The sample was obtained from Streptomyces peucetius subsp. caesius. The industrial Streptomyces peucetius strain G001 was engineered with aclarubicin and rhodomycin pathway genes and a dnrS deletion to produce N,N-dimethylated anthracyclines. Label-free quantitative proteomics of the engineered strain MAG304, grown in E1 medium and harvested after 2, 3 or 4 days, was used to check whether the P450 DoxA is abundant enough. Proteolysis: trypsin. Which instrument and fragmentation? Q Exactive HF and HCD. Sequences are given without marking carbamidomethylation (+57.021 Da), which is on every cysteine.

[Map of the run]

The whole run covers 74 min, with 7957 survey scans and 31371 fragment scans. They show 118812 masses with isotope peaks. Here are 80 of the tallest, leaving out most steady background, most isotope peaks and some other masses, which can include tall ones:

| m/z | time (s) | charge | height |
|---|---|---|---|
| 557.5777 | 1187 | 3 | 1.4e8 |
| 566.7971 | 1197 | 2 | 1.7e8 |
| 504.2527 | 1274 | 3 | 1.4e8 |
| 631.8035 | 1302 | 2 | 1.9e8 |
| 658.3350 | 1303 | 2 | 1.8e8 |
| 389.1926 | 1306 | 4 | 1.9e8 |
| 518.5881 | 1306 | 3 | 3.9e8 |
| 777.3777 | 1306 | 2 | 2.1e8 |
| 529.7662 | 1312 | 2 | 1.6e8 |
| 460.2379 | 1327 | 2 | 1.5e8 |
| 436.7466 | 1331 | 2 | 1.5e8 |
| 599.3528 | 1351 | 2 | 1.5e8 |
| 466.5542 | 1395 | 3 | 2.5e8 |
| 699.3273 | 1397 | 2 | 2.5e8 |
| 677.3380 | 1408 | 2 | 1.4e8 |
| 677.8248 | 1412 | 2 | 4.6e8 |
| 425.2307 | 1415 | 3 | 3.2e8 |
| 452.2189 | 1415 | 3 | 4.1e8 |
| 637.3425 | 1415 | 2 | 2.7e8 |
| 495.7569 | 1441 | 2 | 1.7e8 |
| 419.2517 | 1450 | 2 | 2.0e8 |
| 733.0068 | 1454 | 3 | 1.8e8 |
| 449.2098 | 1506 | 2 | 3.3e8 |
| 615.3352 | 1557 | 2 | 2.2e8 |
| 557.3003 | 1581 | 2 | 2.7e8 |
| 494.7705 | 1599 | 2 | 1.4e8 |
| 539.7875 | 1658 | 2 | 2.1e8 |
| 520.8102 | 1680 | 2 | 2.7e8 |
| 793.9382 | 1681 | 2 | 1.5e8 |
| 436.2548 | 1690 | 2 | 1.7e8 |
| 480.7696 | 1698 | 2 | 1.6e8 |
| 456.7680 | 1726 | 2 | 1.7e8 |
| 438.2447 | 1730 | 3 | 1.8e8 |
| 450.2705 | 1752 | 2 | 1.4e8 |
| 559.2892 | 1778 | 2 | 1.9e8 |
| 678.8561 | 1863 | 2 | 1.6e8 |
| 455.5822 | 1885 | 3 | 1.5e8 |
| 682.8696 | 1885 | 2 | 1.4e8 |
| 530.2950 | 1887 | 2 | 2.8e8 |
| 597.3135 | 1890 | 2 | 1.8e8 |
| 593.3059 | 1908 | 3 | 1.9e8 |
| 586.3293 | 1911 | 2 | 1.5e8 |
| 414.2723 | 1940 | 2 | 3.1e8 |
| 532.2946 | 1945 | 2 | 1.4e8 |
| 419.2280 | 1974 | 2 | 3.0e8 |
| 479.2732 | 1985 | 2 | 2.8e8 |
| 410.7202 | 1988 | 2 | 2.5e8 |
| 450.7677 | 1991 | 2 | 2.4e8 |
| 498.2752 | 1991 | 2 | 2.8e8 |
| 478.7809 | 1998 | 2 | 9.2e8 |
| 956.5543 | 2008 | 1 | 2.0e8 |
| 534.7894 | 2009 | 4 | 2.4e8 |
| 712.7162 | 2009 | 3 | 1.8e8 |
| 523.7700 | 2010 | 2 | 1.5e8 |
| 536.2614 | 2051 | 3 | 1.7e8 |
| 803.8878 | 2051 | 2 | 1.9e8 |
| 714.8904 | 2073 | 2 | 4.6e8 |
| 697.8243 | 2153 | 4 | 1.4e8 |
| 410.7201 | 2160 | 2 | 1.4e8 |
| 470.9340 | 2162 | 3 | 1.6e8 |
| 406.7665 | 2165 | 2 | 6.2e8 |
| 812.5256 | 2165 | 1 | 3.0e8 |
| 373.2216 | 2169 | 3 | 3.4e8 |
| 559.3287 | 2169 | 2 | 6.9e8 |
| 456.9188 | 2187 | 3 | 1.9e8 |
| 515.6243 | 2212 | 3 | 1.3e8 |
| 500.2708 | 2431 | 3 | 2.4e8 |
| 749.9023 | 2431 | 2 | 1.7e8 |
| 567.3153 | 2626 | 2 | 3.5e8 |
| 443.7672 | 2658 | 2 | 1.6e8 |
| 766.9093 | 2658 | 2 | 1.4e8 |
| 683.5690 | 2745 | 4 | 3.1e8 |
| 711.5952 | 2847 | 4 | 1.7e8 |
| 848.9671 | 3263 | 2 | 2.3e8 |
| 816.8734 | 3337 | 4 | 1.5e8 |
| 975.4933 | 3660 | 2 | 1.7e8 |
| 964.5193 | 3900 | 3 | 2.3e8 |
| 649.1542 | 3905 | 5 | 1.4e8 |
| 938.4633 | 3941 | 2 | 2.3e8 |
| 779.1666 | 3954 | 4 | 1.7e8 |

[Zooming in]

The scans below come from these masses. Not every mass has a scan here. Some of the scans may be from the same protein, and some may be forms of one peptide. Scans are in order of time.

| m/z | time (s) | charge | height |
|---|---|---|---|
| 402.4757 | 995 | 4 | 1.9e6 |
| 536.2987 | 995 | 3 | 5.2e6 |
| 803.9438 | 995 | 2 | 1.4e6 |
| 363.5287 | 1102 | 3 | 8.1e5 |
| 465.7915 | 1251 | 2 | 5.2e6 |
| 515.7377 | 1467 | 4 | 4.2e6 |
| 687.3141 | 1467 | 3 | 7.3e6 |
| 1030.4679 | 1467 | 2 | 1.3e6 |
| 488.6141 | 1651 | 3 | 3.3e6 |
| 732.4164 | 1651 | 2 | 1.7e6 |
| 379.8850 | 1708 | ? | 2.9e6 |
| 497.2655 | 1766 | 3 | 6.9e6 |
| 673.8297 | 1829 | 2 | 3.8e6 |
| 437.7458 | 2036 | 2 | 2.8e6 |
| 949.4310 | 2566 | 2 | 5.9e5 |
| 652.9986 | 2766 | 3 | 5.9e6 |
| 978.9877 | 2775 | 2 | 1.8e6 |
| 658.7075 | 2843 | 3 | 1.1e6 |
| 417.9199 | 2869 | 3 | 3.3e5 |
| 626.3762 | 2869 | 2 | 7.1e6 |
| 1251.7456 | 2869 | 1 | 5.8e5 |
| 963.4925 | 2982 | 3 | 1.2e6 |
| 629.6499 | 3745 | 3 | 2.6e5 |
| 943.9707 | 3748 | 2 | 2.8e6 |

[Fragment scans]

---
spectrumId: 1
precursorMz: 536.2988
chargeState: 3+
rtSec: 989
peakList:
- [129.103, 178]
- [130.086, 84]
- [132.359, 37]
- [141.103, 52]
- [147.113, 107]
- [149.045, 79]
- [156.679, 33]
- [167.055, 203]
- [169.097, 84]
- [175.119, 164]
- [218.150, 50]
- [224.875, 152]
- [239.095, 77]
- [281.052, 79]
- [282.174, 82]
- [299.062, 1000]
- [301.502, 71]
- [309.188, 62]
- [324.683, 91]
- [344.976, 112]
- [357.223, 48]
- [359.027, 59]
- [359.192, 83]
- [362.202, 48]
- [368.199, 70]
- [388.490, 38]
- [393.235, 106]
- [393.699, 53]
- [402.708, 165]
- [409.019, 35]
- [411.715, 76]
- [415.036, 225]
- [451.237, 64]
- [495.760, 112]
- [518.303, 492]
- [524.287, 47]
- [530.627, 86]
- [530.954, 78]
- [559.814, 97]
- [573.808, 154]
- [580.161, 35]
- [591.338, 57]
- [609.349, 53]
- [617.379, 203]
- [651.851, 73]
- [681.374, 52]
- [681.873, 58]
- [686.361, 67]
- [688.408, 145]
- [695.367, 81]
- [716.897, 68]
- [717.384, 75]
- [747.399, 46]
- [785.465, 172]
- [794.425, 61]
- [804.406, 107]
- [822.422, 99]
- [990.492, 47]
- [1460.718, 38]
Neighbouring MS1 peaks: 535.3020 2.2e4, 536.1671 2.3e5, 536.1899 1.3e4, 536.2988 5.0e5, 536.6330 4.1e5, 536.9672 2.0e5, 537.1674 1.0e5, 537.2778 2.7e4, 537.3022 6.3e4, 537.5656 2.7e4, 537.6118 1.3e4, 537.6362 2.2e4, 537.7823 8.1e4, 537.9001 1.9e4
Best candidate: ISRPHGSSPAVGSAKR
Assignment confidence: confident
Peak identities:
mz,ion
175.119,y1
518.303,y5
617.379,y6
309.188,y6^2
688.408,y7
785.465,y8
393.235,y8^2
747.399,y15^2
357.223,b3
591.338,b5
324.683,b6^2
368.199,b7^2
822.422,b8
411.715,b8^2
495.760,b10^2
573.808,b12^2
695.367,y14-17^2
717.384,b7-18
359.192,b7-18^2
804.406,b8-18
402.708,b8-18^2
451.237,b9-18^2
794.425,a8
530.627,precursor-17^3
141.103,int. PA-28
169.097,int. PA

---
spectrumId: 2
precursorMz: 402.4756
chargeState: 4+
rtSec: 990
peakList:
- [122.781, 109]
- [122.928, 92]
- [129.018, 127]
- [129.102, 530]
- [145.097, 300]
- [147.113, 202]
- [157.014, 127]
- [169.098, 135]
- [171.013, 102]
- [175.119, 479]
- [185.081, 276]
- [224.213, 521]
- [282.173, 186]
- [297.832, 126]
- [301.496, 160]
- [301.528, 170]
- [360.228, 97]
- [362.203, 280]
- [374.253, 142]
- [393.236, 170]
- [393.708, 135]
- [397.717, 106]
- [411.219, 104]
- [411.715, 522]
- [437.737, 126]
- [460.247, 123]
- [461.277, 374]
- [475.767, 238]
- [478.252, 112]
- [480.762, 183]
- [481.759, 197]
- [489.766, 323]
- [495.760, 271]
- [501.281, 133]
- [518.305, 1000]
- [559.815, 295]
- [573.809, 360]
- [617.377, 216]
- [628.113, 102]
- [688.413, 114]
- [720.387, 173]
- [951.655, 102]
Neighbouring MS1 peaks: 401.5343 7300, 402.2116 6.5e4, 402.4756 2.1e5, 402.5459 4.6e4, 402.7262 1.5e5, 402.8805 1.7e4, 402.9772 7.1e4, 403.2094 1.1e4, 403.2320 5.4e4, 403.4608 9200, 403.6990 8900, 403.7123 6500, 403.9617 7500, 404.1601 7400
The same neutral mass as scan 1, at another charge and at about the same time. Recurring here: scan 1's b8^2, b10^2, b12^2, y1, y5, y6, y7 and y8^2.
Best candidate: ISRPHGSSPAVGSAKR
Assignment confidence: fairly confident
Peak identities:
mz,ion
175.119,y1
374.253,y3
461.277,y4
518.305,y5
617.377,y6
688.413,y7
393.236,y8^2
411.715,b8^2
460.247,b9^2
495.760,b10^2
573.809,b12^2
501.281,y5-17
169.098,int. PA
478.252,int. SRPH

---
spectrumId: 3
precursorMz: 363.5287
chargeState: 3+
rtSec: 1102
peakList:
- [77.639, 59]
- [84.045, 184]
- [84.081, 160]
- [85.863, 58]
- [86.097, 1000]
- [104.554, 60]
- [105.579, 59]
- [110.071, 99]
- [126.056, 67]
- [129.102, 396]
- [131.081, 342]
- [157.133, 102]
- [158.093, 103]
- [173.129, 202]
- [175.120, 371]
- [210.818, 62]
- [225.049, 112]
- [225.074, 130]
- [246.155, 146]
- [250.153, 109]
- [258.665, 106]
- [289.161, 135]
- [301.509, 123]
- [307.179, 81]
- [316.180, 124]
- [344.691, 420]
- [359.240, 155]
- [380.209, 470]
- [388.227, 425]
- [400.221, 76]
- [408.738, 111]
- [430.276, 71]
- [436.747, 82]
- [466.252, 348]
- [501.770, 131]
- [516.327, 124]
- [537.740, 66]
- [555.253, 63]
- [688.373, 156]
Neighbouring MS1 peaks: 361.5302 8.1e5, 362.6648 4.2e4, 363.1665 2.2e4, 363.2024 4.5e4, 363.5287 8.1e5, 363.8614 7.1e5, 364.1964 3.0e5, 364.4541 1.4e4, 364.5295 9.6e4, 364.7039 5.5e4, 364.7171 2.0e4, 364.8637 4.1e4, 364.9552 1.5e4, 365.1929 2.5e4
Best candidate: ESLAGDKVNR
Assignment confidence: confident
Protein: Homoserine dehydrogenase (OGH68_24980, A0ABY6IKF8)
Peak identities:
mz,ion
175.120,y1
289.161,y2
388.227,y3
516.327,y4
258.665,y4^2
316.180,y5^2
688.373,y6
344.691,y6^2
380.209,y7^2
436.747,y8^2
158.093,y1-17
250.153,y4-17^2
307.179,y5-18^2
400.221,int. GDKV
84.045,immonium E-18
84.081,immonium K-17
86.097,immonium L/I

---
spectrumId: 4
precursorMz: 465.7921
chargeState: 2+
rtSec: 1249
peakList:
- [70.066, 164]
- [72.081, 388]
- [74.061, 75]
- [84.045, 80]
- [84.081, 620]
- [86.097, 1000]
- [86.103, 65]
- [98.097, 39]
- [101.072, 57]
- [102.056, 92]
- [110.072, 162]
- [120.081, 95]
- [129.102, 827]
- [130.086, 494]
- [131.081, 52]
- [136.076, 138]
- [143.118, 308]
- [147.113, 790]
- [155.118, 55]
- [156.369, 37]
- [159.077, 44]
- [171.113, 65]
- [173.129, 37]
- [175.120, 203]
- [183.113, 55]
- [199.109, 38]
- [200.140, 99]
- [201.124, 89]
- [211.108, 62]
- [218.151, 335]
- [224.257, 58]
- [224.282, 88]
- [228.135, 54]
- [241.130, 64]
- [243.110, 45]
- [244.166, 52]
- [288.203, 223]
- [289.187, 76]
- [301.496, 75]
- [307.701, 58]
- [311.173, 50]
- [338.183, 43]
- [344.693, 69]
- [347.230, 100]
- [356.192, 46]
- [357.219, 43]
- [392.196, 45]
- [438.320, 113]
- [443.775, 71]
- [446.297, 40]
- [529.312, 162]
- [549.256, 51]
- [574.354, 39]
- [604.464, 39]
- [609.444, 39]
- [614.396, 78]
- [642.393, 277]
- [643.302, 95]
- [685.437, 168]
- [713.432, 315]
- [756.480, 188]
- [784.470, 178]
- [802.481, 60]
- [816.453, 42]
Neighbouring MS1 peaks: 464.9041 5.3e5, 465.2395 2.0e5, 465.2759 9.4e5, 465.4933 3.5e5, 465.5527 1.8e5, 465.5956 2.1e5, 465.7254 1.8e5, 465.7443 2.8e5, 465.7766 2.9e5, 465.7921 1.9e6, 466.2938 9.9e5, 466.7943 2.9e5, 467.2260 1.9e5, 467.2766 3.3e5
Best candidate: TRVTALAAK
Assignment confidence: confident
Peak identities:
mz,ion
147.113,y1
218.151,y2
289.187,y3
574.354,y6
357.219,b3
529.312,b5
642.393,b6
713.432,b7
784.470,b8
129.102,y1-18
130.086,y1-17
200.140,y2-18
201.124,y2-17
241.130,b2-17
74.061,a1
614.396,a6
685.437,a7
72.081,immonium V
84.081,immonium K-17
86.097,immonium L/I
Probable second peptide in the scan: INQQVTVK, 2+, precursor 465.28. Ions: b2 228.135, y3 347.230, b3 356.192, y4 446.297, y7 816.453

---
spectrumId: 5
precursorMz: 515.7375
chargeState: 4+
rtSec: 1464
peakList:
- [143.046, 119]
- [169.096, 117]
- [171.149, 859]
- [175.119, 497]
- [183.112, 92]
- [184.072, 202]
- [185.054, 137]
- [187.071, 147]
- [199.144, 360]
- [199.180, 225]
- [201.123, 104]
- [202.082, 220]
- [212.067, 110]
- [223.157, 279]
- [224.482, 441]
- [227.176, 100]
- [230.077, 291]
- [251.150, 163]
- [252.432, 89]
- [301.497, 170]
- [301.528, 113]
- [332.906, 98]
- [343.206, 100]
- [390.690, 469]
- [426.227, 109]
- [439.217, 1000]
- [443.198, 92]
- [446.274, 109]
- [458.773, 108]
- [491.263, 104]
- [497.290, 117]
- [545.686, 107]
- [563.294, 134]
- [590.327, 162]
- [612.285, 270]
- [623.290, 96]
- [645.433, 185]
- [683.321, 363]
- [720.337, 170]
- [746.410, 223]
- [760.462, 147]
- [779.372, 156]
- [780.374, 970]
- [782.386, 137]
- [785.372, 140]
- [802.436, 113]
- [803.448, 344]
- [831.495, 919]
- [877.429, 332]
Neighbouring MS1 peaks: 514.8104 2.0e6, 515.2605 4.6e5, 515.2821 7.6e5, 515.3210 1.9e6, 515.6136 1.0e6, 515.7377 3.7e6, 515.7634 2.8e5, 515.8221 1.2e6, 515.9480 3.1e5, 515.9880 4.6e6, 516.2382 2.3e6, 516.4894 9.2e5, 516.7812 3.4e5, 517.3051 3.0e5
Best candidate: NDYGSKDFGGAAPPAGENHR
Assignment confidence: fairly confident
Peak identities:
mz,ion
175.119,y1
612.285,y5
683.321,y6
780.374,y7
390.690,y7^2
877.429,y8
439.217,y8^2
230.077,b2
212.067,b2-18
202.082,a2

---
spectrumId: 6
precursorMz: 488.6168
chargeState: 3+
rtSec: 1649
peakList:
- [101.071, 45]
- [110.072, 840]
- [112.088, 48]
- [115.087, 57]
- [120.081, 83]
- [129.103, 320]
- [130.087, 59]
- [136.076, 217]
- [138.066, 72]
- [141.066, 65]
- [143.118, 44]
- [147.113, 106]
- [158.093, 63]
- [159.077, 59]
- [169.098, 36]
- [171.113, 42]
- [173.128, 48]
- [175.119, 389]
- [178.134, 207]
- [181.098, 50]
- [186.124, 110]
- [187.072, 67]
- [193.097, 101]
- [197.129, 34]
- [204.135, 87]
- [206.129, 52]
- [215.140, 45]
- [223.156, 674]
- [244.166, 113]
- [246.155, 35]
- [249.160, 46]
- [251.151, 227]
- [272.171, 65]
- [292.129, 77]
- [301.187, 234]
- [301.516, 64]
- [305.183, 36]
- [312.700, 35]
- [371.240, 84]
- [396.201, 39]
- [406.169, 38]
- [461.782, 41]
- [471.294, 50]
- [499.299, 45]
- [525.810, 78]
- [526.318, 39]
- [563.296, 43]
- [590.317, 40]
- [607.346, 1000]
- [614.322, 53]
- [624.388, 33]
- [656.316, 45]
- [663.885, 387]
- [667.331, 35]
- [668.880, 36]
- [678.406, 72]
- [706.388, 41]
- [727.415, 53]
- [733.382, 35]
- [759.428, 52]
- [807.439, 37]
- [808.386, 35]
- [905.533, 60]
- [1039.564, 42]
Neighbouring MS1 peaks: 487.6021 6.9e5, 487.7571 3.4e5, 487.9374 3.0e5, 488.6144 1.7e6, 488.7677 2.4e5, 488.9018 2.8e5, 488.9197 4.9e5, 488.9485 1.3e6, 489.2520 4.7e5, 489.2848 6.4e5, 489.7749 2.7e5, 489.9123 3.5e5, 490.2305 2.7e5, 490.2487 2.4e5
Best candidate: HIYQNLAPRPVR
Assignment confidence: fairly confident
Protein: Aldehyde dehydrogenase family protein (OGH68_22445, A0ABY6IAE3)
Peak identities:
mz,ion
175.119,y1
371.240,y3
186.124,y3^2
624.388,y5
312.700,y5^2
461.782,y8^2
525.810,y9^2
607.346,y10^2
663.885,y11^2
251.151,b2
656.316,b5
158.093,y1-17
678.406,y6-17
905.533,y8-17
396.201,b3-18
223.156,a2
169.098,int. AP
197.129,int. PV
292.129,int. YQ
406.169,int. YQN
101.071,immonium Q
110.072,immonium H
112.088,immonium R-17
136.076,immonium Y

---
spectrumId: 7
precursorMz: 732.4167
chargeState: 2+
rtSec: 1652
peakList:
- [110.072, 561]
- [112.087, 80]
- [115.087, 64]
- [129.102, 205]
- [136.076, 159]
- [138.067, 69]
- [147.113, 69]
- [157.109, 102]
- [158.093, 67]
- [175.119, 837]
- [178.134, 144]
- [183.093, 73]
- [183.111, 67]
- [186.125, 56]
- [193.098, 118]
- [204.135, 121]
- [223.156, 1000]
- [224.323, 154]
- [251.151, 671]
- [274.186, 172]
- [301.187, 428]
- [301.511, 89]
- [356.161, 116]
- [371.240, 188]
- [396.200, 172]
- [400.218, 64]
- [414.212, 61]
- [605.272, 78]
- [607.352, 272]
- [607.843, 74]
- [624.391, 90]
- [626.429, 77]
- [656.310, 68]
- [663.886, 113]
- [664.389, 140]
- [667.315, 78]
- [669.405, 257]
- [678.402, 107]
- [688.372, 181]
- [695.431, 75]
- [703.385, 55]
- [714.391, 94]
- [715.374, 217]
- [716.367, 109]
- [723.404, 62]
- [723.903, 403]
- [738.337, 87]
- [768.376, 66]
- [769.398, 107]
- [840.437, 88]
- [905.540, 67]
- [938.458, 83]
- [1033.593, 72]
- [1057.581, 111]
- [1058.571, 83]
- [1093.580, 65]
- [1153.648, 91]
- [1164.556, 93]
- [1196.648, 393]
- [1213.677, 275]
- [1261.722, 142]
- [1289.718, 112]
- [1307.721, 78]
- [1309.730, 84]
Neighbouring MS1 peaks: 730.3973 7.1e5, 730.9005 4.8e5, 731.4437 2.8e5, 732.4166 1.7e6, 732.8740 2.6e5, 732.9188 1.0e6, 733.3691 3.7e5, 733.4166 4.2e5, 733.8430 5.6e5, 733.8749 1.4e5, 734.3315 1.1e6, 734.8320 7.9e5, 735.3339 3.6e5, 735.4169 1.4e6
The same neutral mass as scan 6, in a different charge state and at about the same time. The peaks in common include that scan's b2, b5, y1, y3, y5, y10^2 and y11^2.
Best candidate: HIYQNLAPRPVR
Assignment confidence: confident
Protein: Aldehyde dehydrogenase family protein (OGH68_22445, A0ABY6IAE3)
Peak identities:
mz,ion
175.119,y1
274.186,y2
371.240,y3
624.391,y5
695.431,y6
1213.677,y10
607.352,y10^2
663.886,y11^2
251.151,b2
414.212,b3
656.310,b5
769.398,b6
840.437,b7
1093.580,b9
1289.718,b11
157.109,y1-18
158.093,y1-17
678.402,y6-17
905.540,y8-17
1033.593,y9-17
1196.648,y10-17
1309.730,y11-17
396.200,b3-18
223.156,a2
1261.722,a11
723.404,precursor-18^2
723.903,precursor-17^2
110.072,immonium H
112.087,immonium R-17
136.076,immonium Y
664.389,y11^2 isotope

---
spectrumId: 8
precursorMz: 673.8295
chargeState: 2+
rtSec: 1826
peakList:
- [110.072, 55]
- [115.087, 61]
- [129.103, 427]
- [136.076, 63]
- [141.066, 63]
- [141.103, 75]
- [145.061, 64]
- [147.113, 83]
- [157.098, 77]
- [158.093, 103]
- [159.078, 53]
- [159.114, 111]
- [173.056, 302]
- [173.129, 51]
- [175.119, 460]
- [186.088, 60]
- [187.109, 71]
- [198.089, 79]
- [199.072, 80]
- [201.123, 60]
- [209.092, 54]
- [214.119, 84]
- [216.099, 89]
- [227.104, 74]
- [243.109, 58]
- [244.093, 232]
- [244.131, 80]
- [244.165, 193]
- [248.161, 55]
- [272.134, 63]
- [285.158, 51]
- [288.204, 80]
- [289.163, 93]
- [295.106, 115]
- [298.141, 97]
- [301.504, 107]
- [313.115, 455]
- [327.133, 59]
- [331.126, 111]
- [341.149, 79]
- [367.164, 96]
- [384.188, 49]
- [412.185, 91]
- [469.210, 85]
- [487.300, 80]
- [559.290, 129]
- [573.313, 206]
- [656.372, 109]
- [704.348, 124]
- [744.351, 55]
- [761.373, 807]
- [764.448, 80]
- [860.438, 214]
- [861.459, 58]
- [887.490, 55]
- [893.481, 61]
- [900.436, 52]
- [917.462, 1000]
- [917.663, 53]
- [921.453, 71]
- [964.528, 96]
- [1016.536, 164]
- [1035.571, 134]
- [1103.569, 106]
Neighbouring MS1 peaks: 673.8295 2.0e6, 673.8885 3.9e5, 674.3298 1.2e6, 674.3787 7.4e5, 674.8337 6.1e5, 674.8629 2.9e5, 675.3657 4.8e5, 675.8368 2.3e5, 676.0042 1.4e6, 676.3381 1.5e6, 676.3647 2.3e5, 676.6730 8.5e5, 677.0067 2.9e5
Best candidate: DGASVGVGMGQVNR
Assignment confidence: confident
Peak identities:
mz,ion
175.119,y1
289.163,y2
573.313,y5
704.348,y6
761.373,y7
860.438,y8
917.462,y9
1016.536,y10
1103.569,y11
173.056,b2
244.093,b3
331.126,b4
158.093,y1-17
272.134,y2-17
744.351,y7-17
900.436,y9-17
313.115,b4-18
412.185,b5-18
469.210,b6-18
145.061,a2
216.099,a3
129.103,int. VG-28
141.066,int. AS-18
157.098,int. VG
159.078,int. AS
159.114,int. SV-28
186.088,int. GQ
187.109,int. SV
214.119,int. VN
244.131,int. SVG
285.158,int. GQV

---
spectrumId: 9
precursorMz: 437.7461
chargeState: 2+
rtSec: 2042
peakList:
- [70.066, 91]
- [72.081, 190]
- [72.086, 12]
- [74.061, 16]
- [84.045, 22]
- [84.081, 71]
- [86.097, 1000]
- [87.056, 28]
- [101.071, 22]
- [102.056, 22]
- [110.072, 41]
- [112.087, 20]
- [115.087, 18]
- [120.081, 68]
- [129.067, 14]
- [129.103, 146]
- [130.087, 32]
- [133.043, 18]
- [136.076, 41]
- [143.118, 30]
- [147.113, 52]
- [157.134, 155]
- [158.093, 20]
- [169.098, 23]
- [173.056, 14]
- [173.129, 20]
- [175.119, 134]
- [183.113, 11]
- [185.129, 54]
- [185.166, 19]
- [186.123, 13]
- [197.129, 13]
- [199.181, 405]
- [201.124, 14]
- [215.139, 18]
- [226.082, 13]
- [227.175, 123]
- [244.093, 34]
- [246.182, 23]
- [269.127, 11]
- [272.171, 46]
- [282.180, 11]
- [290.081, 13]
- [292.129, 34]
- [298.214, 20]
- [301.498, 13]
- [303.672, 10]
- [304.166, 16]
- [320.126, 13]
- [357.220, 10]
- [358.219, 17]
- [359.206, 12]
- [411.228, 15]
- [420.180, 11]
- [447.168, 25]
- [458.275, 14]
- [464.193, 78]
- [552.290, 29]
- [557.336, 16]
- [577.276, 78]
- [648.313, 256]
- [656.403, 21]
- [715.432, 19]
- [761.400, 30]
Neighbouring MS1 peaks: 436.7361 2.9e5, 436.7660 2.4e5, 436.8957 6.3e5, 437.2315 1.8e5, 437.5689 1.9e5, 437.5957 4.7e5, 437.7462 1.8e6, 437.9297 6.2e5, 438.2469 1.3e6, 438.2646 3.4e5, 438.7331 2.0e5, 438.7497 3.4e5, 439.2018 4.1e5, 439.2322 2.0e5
Best candidate: LLAICER
Assignment confidence: confident
Protein: Homoserine dehydrogenase (OGH68_24980, A0ABY6IKF8)
Peak identities:
mz,ion
175.119,y1
304.166,y2
464.193,y3
577.276,y4
648.313,y5
761.400,y6
227.175,b2
298.214,b3
158.093,y1-17
447.168,y3-17
199.181,a2
157.134,int. LA-28
185.129,int. LA
290.081,int. CE
84.045,immonium E-18
86.097,immonium L/I
102.056,immonium E
112.087,immonium R-17
133.043,immonium C(cam)

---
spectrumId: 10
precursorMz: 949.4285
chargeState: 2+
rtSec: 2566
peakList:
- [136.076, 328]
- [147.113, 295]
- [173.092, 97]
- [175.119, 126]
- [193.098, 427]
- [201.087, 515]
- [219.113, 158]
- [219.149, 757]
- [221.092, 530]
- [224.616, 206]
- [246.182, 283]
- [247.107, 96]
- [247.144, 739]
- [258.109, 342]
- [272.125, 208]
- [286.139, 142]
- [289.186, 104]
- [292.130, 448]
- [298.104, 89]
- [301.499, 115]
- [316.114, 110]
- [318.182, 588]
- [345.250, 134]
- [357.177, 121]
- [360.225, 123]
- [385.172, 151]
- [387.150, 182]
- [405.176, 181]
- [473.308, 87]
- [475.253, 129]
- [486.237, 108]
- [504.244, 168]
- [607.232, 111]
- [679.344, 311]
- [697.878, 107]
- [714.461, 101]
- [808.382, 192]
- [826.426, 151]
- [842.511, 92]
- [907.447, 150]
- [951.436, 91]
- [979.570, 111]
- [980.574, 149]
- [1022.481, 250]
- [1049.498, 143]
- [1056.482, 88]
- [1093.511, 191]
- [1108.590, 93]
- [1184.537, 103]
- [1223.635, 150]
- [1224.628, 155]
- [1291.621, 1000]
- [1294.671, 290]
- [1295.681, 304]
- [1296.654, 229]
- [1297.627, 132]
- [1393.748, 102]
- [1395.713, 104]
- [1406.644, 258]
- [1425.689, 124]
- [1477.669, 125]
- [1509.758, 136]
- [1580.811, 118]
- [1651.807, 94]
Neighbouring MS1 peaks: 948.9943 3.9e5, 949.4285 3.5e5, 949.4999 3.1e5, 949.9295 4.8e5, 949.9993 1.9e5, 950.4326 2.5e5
Best candidate: GYAEADPTADVEGFDAAAK
Assignment confidence: confident
Protein: Homoserine dehydrogenase (OGH68_24980, A0ABY6IKF8)
Peak identities:
mz,ion
147.113,y1
289.186,y3
360.225,y4
475.253,y5
679.344,y7
808.382,y8
907.447,y9
1022.481,y10
1093.511,y11
1291.621,y13
1406.644,y14
1477.669,y15
221.092,b2
292.130,b3
607.232,b6
193.098,a2
258.109,int. DAA
272.125,int. AEA
286.139,int. ADV
298.104,int. EAD-18
316.114,int. EAD
385.172,int. ADPT
387.150,int. AEAD
405.176,int. FDAA
136.076,immonium Y

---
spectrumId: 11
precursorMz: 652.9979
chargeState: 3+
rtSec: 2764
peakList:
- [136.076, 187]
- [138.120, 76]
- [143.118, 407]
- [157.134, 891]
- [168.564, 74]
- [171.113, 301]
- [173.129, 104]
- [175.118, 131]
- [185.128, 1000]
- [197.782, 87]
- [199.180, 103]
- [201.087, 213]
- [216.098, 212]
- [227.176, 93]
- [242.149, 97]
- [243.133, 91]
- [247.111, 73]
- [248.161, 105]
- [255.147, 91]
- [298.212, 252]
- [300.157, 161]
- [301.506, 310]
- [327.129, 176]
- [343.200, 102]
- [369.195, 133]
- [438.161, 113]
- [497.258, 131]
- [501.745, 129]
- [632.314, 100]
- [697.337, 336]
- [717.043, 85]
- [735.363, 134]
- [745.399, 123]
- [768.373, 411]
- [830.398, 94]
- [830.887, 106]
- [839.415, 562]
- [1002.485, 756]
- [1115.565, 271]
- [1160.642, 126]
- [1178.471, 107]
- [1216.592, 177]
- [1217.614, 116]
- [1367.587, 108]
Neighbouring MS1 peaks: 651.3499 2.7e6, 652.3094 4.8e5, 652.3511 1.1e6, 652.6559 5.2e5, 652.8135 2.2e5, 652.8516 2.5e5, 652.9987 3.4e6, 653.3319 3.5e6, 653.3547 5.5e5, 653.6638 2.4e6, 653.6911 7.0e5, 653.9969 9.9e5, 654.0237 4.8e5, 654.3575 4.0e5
Best candidate: ALLAEDGATLYAAAEQHGR
Assignment confidence: confident
Protein: Homoserine dehydrogenase (OGH68_24980, A0ABY6IKF8)
Peak identities:
mz,ion
175.118,y1
369.195,y3
497.258,y4
697.337,y6
768.373,y7
839.415,y8
1002.485,y9
501.745,y9^2
1115.565,y10
1216.592,y11
830.398,y16^2
185.128,b2
298.212,b3
157.134,a2
199.180,int. LL-28
201.087,int. AE
227.176,int. LL
343.200,int. GATL
136.076,immonium Y

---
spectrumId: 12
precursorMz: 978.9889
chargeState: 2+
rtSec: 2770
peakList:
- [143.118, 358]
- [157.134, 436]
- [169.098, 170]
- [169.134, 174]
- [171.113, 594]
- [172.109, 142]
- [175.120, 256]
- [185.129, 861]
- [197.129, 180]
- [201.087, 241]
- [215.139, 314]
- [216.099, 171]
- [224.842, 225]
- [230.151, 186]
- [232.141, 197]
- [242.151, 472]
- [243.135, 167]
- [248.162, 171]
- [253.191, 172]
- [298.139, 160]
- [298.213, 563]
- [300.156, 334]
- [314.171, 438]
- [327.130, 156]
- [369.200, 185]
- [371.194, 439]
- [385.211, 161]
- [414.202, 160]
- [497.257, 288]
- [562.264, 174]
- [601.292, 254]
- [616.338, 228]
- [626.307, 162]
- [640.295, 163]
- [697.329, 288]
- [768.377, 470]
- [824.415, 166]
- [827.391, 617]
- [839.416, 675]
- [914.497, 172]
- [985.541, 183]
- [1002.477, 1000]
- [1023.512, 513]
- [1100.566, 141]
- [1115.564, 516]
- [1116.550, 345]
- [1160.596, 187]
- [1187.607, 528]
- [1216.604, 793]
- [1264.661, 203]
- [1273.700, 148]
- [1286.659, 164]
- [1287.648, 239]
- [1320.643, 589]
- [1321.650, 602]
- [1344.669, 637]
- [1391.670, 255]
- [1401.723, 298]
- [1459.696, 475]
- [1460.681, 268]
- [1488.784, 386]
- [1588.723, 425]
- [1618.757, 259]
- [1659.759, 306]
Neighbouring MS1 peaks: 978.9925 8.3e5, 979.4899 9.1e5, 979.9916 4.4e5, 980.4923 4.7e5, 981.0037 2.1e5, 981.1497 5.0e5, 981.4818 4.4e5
Same neutral mass as scan 11, in a different charge state and at about the same time. The peaks in common include that scan's y1, y3, y4, y7, y8, y9, y10 and y11.
Best candidate: ALLAEDGATLYAAAEQHGR
Assignment confidence: fairly confident
Protein: Homoserine dehydrogenase (OGH68_24980, A0ABY6IKF8)
Peak identities:
mz,ion
175.120,y1
232.141,y2
369.200,y3
497.257,y4
626.307,y5
768.377,y7
839.416,y8
1002.477,y9
1115.564,y10
1216.604,y11
1287.648,y12
1344.669,y13
1459.696,y14
185.129,b2
298.213,b3
824.415,b9-18
1100.566,b11-18
157.134,a2
197.129,int. TL-18
201.087,int. AE
215.139,int. TL
314.171,int. LAE
Probable second peptide in the scan: AVAVGCDVSDAAQVEAAVAR, 2+, precursor 979.98. Ions: b2 171.113, b3 242.151, y6 616.338, y10 985.541, y12 1187.607, y16 1618.757

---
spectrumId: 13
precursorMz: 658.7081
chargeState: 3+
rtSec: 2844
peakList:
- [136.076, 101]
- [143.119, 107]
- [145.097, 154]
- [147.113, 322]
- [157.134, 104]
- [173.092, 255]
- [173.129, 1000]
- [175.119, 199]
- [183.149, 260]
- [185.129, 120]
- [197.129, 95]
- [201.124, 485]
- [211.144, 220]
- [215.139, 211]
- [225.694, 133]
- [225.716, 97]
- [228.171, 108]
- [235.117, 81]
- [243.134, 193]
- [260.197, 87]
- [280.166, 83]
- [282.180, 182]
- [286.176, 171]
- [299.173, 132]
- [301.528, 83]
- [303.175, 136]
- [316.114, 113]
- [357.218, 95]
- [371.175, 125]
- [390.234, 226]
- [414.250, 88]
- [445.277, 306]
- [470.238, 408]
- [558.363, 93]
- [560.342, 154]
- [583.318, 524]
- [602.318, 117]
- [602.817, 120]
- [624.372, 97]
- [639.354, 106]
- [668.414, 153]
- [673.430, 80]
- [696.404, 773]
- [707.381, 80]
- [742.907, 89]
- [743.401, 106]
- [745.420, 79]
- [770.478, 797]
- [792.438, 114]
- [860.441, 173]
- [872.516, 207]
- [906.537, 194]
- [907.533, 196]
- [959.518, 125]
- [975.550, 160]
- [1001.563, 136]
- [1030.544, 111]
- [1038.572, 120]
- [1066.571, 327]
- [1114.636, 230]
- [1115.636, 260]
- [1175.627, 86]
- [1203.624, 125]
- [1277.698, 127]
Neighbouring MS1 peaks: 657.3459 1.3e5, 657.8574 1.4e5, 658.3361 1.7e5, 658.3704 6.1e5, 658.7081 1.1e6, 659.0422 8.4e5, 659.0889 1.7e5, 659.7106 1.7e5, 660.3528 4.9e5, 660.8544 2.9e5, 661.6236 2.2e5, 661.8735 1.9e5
Best candidate: RTPDLIPLCHPLAVSGVK selected as M+1
Assignment confidence: confident
Peak identities:
mz,ion
147.113,y1
390.234,y4
560.342,y6
673.430,y7
770.478,y8
907.533,y9
1277.698,y12
639.354,y12^2
470.238,b4
583.318,b5
696.404,b6
906.537,b8
1066.571,b9
1203.624,b10
602.318,b10^2
707.381,b12^2
742.907,b13^2
792.438,b14^2
228.171,y2-18
286.176,y3-17
1038.572,a9
1175.627,a10
282.180,int. PLA
371.175,int. PLC
602.817,b10^2 isotope

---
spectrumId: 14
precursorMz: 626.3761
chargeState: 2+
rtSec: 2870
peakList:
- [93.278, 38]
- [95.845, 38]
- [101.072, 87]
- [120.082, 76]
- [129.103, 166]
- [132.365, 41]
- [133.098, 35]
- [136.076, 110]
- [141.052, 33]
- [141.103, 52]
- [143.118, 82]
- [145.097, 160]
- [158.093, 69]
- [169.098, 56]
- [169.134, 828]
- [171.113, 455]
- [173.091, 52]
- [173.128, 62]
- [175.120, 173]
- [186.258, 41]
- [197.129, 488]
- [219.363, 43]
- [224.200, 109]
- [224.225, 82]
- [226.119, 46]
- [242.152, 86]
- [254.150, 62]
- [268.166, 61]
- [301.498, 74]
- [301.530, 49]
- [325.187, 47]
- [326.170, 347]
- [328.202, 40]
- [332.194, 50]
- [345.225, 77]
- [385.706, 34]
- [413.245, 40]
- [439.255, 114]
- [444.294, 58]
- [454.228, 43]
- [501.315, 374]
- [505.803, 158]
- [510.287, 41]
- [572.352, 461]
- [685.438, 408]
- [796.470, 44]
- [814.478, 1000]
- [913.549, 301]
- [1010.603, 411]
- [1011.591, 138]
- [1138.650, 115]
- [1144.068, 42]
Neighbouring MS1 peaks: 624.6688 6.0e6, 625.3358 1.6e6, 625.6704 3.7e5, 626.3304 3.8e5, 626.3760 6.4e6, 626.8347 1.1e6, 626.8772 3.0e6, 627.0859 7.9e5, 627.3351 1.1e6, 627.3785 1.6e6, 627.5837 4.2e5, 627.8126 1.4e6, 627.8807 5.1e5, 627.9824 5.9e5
Best candidate: IGAPVELAGVAVR
Assignment confidence: confident
Protein: Homoserine dehydrogenase (OGH68_24980, A0ABY6IKF8)
Peak identities:
mz,ion
175.120,y1
345.225,y3
444.294,y4
501.315,y5
572.352,y6
685.438,y7
814.478,y8
913.549,y9
1010.603,y10
505.803,y10^2
1138.650,y12
171.113,b2
242.152,b3
158.093,y1-17
328.202,y3-17
796.470,y8-18
143.118,a2
141.103,int. AP-28
169.098,int. AP
169.134,int. PV-28
197.129,int. PV
226.119,int. GAP
268.166,int. APV
325.187,int. GAPV
326.170,int. PVE
439.255,int. PVEL

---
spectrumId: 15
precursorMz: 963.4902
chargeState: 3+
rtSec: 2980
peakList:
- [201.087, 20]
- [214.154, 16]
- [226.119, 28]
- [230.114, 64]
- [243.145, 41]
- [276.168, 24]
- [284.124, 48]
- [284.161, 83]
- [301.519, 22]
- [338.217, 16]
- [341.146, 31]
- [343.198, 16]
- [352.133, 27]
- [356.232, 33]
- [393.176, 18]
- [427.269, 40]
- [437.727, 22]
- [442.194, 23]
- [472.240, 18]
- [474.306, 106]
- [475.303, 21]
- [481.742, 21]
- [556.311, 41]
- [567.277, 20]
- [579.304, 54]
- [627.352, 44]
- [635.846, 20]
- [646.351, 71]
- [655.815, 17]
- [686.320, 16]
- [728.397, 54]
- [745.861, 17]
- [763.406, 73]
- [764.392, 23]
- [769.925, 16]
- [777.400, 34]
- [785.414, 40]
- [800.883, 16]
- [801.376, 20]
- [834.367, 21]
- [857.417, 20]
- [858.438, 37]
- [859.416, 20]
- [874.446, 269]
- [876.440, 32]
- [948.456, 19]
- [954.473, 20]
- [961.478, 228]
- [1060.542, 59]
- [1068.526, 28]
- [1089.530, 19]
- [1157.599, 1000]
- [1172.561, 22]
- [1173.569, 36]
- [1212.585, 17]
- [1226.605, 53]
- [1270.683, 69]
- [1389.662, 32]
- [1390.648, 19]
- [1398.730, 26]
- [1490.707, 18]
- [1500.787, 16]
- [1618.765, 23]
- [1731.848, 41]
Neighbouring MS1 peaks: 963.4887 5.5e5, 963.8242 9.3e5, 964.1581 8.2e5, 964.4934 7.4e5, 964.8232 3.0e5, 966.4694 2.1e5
Best candidate: NKLAEATGPGESAYTQLPVSPMGDVVTR
Assignment confidence: confident
Protein: Homoserine dehydrogenase (OGH68_24980, A0ABY6IKF8)
Peak identities:
mz,ion
276.168,y2
474.306,y4
646.351,y6
777.400,y7
874.446,y8
437.727,y8^2
961.478,y9
1060.542,y10
1157.599,y11
579.304,y11^2
1270.683,y12
635.846,y12^2
1398.730,y13
243.145,b2
356.232,b3
427.269,b4
556.311,b5
627.352,b6
728.397,b7
785.414,b8
1068.526,b11
1226.605,b13
1389.662,b14
1490.707,b15
745.861,b15^2
1618.765,b16
1731.848,b17
857.417,y8-17
472.240,y9-18^2
858.438,y16-18^2
226.119,b2-17
338.217,b3-18
686.320,b14-18^2
800.883,b16-18^2
801.376,b16-17^2
201.087,int. AE
230.114,int. TQ
284.124,int. PGE
284.161,int. PVS
341.146,int. GPGE
343.198,int. TQL
393.176,int. YTQ
442.194,int. PGESA

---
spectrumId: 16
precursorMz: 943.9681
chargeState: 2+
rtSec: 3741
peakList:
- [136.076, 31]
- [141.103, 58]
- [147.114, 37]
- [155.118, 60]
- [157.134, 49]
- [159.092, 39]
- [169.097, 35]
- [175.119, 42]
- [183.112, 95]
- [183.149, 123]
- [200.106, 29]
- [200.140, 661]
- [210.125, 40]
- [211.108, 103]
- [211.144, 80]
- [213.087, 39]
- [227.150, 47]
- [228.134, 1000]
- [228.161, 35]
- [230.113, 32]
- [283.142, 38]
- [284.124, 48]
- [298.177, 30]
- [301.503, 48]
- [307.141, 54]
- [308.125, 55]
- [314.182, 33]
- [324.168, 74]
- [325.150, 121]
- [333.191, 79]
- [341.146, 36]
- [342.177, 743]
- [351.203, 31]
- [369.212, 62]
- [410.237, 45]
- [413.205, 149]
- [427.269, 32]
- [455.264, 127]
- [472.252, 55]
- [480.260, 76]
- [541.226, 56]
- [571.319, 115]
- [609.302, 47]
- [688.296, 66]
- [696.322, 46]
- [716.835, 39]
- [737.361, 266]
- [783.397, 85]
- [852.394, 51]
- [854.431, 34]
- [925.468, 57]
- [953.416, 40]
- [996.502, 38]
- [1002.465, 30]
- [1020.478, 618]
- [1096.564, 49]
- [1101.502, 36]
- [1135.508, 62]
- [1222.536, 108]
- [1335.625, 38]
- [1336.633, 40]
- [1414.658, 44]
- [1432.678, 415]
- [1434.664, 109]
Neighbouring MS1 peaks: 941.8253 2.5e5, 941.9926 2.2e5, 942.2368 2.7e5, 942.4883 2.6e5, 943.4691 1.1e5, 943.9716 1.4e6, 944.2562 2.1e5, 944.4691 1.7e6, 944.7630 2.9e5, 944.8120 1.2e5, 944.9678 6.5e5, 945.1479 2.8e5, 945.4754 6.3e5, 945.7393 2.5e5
Best candidate: NINLPLSDPADGAEFWK
Assignment confidence: confident
Peak identities:
mz,ion
147.114,y1
333.191,y2
480.260,y3
609.302,y4
737.361,y6
852.394,y7
1020.478,y9
1135.508,y10
1222.536,y11
1335.625,y12
1432.678,y13
716.835,y13^2
228.134,b2
342.177,b3
455.264,b4
1002.465,y9-18
1414.658,y13-18
210.125,b2-18
211.108,b2-17
324.168,b3-18
325.150,b3-17
200.140,a2
314.182,a3
427.269,a4
141.103,int. PA-28
169.097,int. PA
183.149,int. LP-28
211.144,int. LP
213.087,int. DP
284.124,int. DPA
298.177,int. PLS
341.146,int. PADG
413.205,int. PLSD
541.226,int. PADGAE
159.092,immonium W
1336.633,y12 isotope

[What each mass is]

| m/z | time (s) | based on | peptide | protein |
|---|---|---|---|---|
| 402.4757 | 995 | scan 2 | ISRPHGSSPAVGSAKR | - |
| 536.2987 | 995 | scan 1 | ISRPHGSSPAVGSAKR | - |
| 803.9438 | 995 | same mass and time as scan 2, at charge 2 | ISRPHGSSPAVGSAKR | - |
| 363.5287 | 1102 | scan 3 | ESLAGDKVNR | Homoserine dehydrogenase (A0ABY6IKF8) |
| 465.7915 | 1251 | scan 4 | TRVTALAAK | - |
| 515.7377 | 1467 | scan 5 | NDYGSKDFGGAAPPAGENHR | - |
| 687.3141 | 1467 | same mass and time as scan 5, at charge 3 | NDYGSKDFGGAAPPAGENHR | - |
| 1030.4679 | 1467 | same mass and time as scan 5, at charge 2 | NDYGSKDFGGAAPPAGENHR | - |
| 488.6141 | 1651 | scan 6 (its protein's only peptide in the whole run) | HIYQNLAPRPVR | Aldehyde dehydrogenase family protein (A0ABY6IAE3) (rests on one peptide) |
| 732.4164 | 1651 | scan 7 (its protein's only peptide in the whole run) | HIYQNLAPRPVR | Aldehyde dehydrogenase family protein (A0ABY6IAE3) (rests on one peptide) |
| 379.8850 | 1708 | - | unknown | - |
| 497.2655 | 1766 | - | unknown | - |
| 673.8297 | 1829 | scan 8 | DGASVGVGMGQVNR | - |
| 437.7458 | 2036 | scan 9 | LLAICER | Homoserine dehydrogenase (A0ABY6IKF8) |
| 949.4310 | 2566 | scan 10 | GYAEADPTADVEGFDAAAK | Homoserine dehydrogenase (A0ABY6IKF8) |
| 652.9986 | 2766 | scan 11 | ALLAEDGATLYAAAEQHGR | Homoserine dehydrogenase (A0ABY6IKF8) |
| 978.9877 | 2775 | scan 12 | ALLAEDGATLYAAAEQHGR | Homoserine dehydrogenase (A0ABY6IKF8) |
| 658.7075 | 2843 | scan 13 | RTPDLIPLCHPLAVSGVK selected as M+1 | - |
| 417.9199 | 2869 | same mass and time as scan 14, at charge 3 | IGAPVELAGVAVR | Homoserine dehydrogenase (A0ABY6IKF8) |
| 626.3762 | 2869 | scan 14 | IGAPVELAGVAVR | Homoserine dehydrogenase (A0ABY6IKF8) |
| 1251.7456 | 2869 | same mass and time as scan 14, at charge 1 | IGAPVELAGVAVR | Homoserine dehydrogenase (A0ABY6IKF8) |
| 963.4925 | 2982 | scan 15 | NKLAEATGPGESAYTQLPVSPMGDVVTR | Homoserine dehydrogenase (A0ABY6IKF8) |
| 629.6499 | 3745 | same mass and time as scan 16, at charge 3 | NINLPLSDPADGAEFWK | - |
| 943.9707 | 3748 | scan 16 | NINLPLSDPADGAEFWK | - |

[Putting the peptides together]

- Scans 3, 9, 10, 11, 12, 14 and 15: 6 peptides of Homoserine dehydrogenase (OGH68_24980, A0ABY6IKF8). These scans cover residues 35-47, 107-125, 145-154, 188-206, 249-255 and 323-350 of its 429 residues.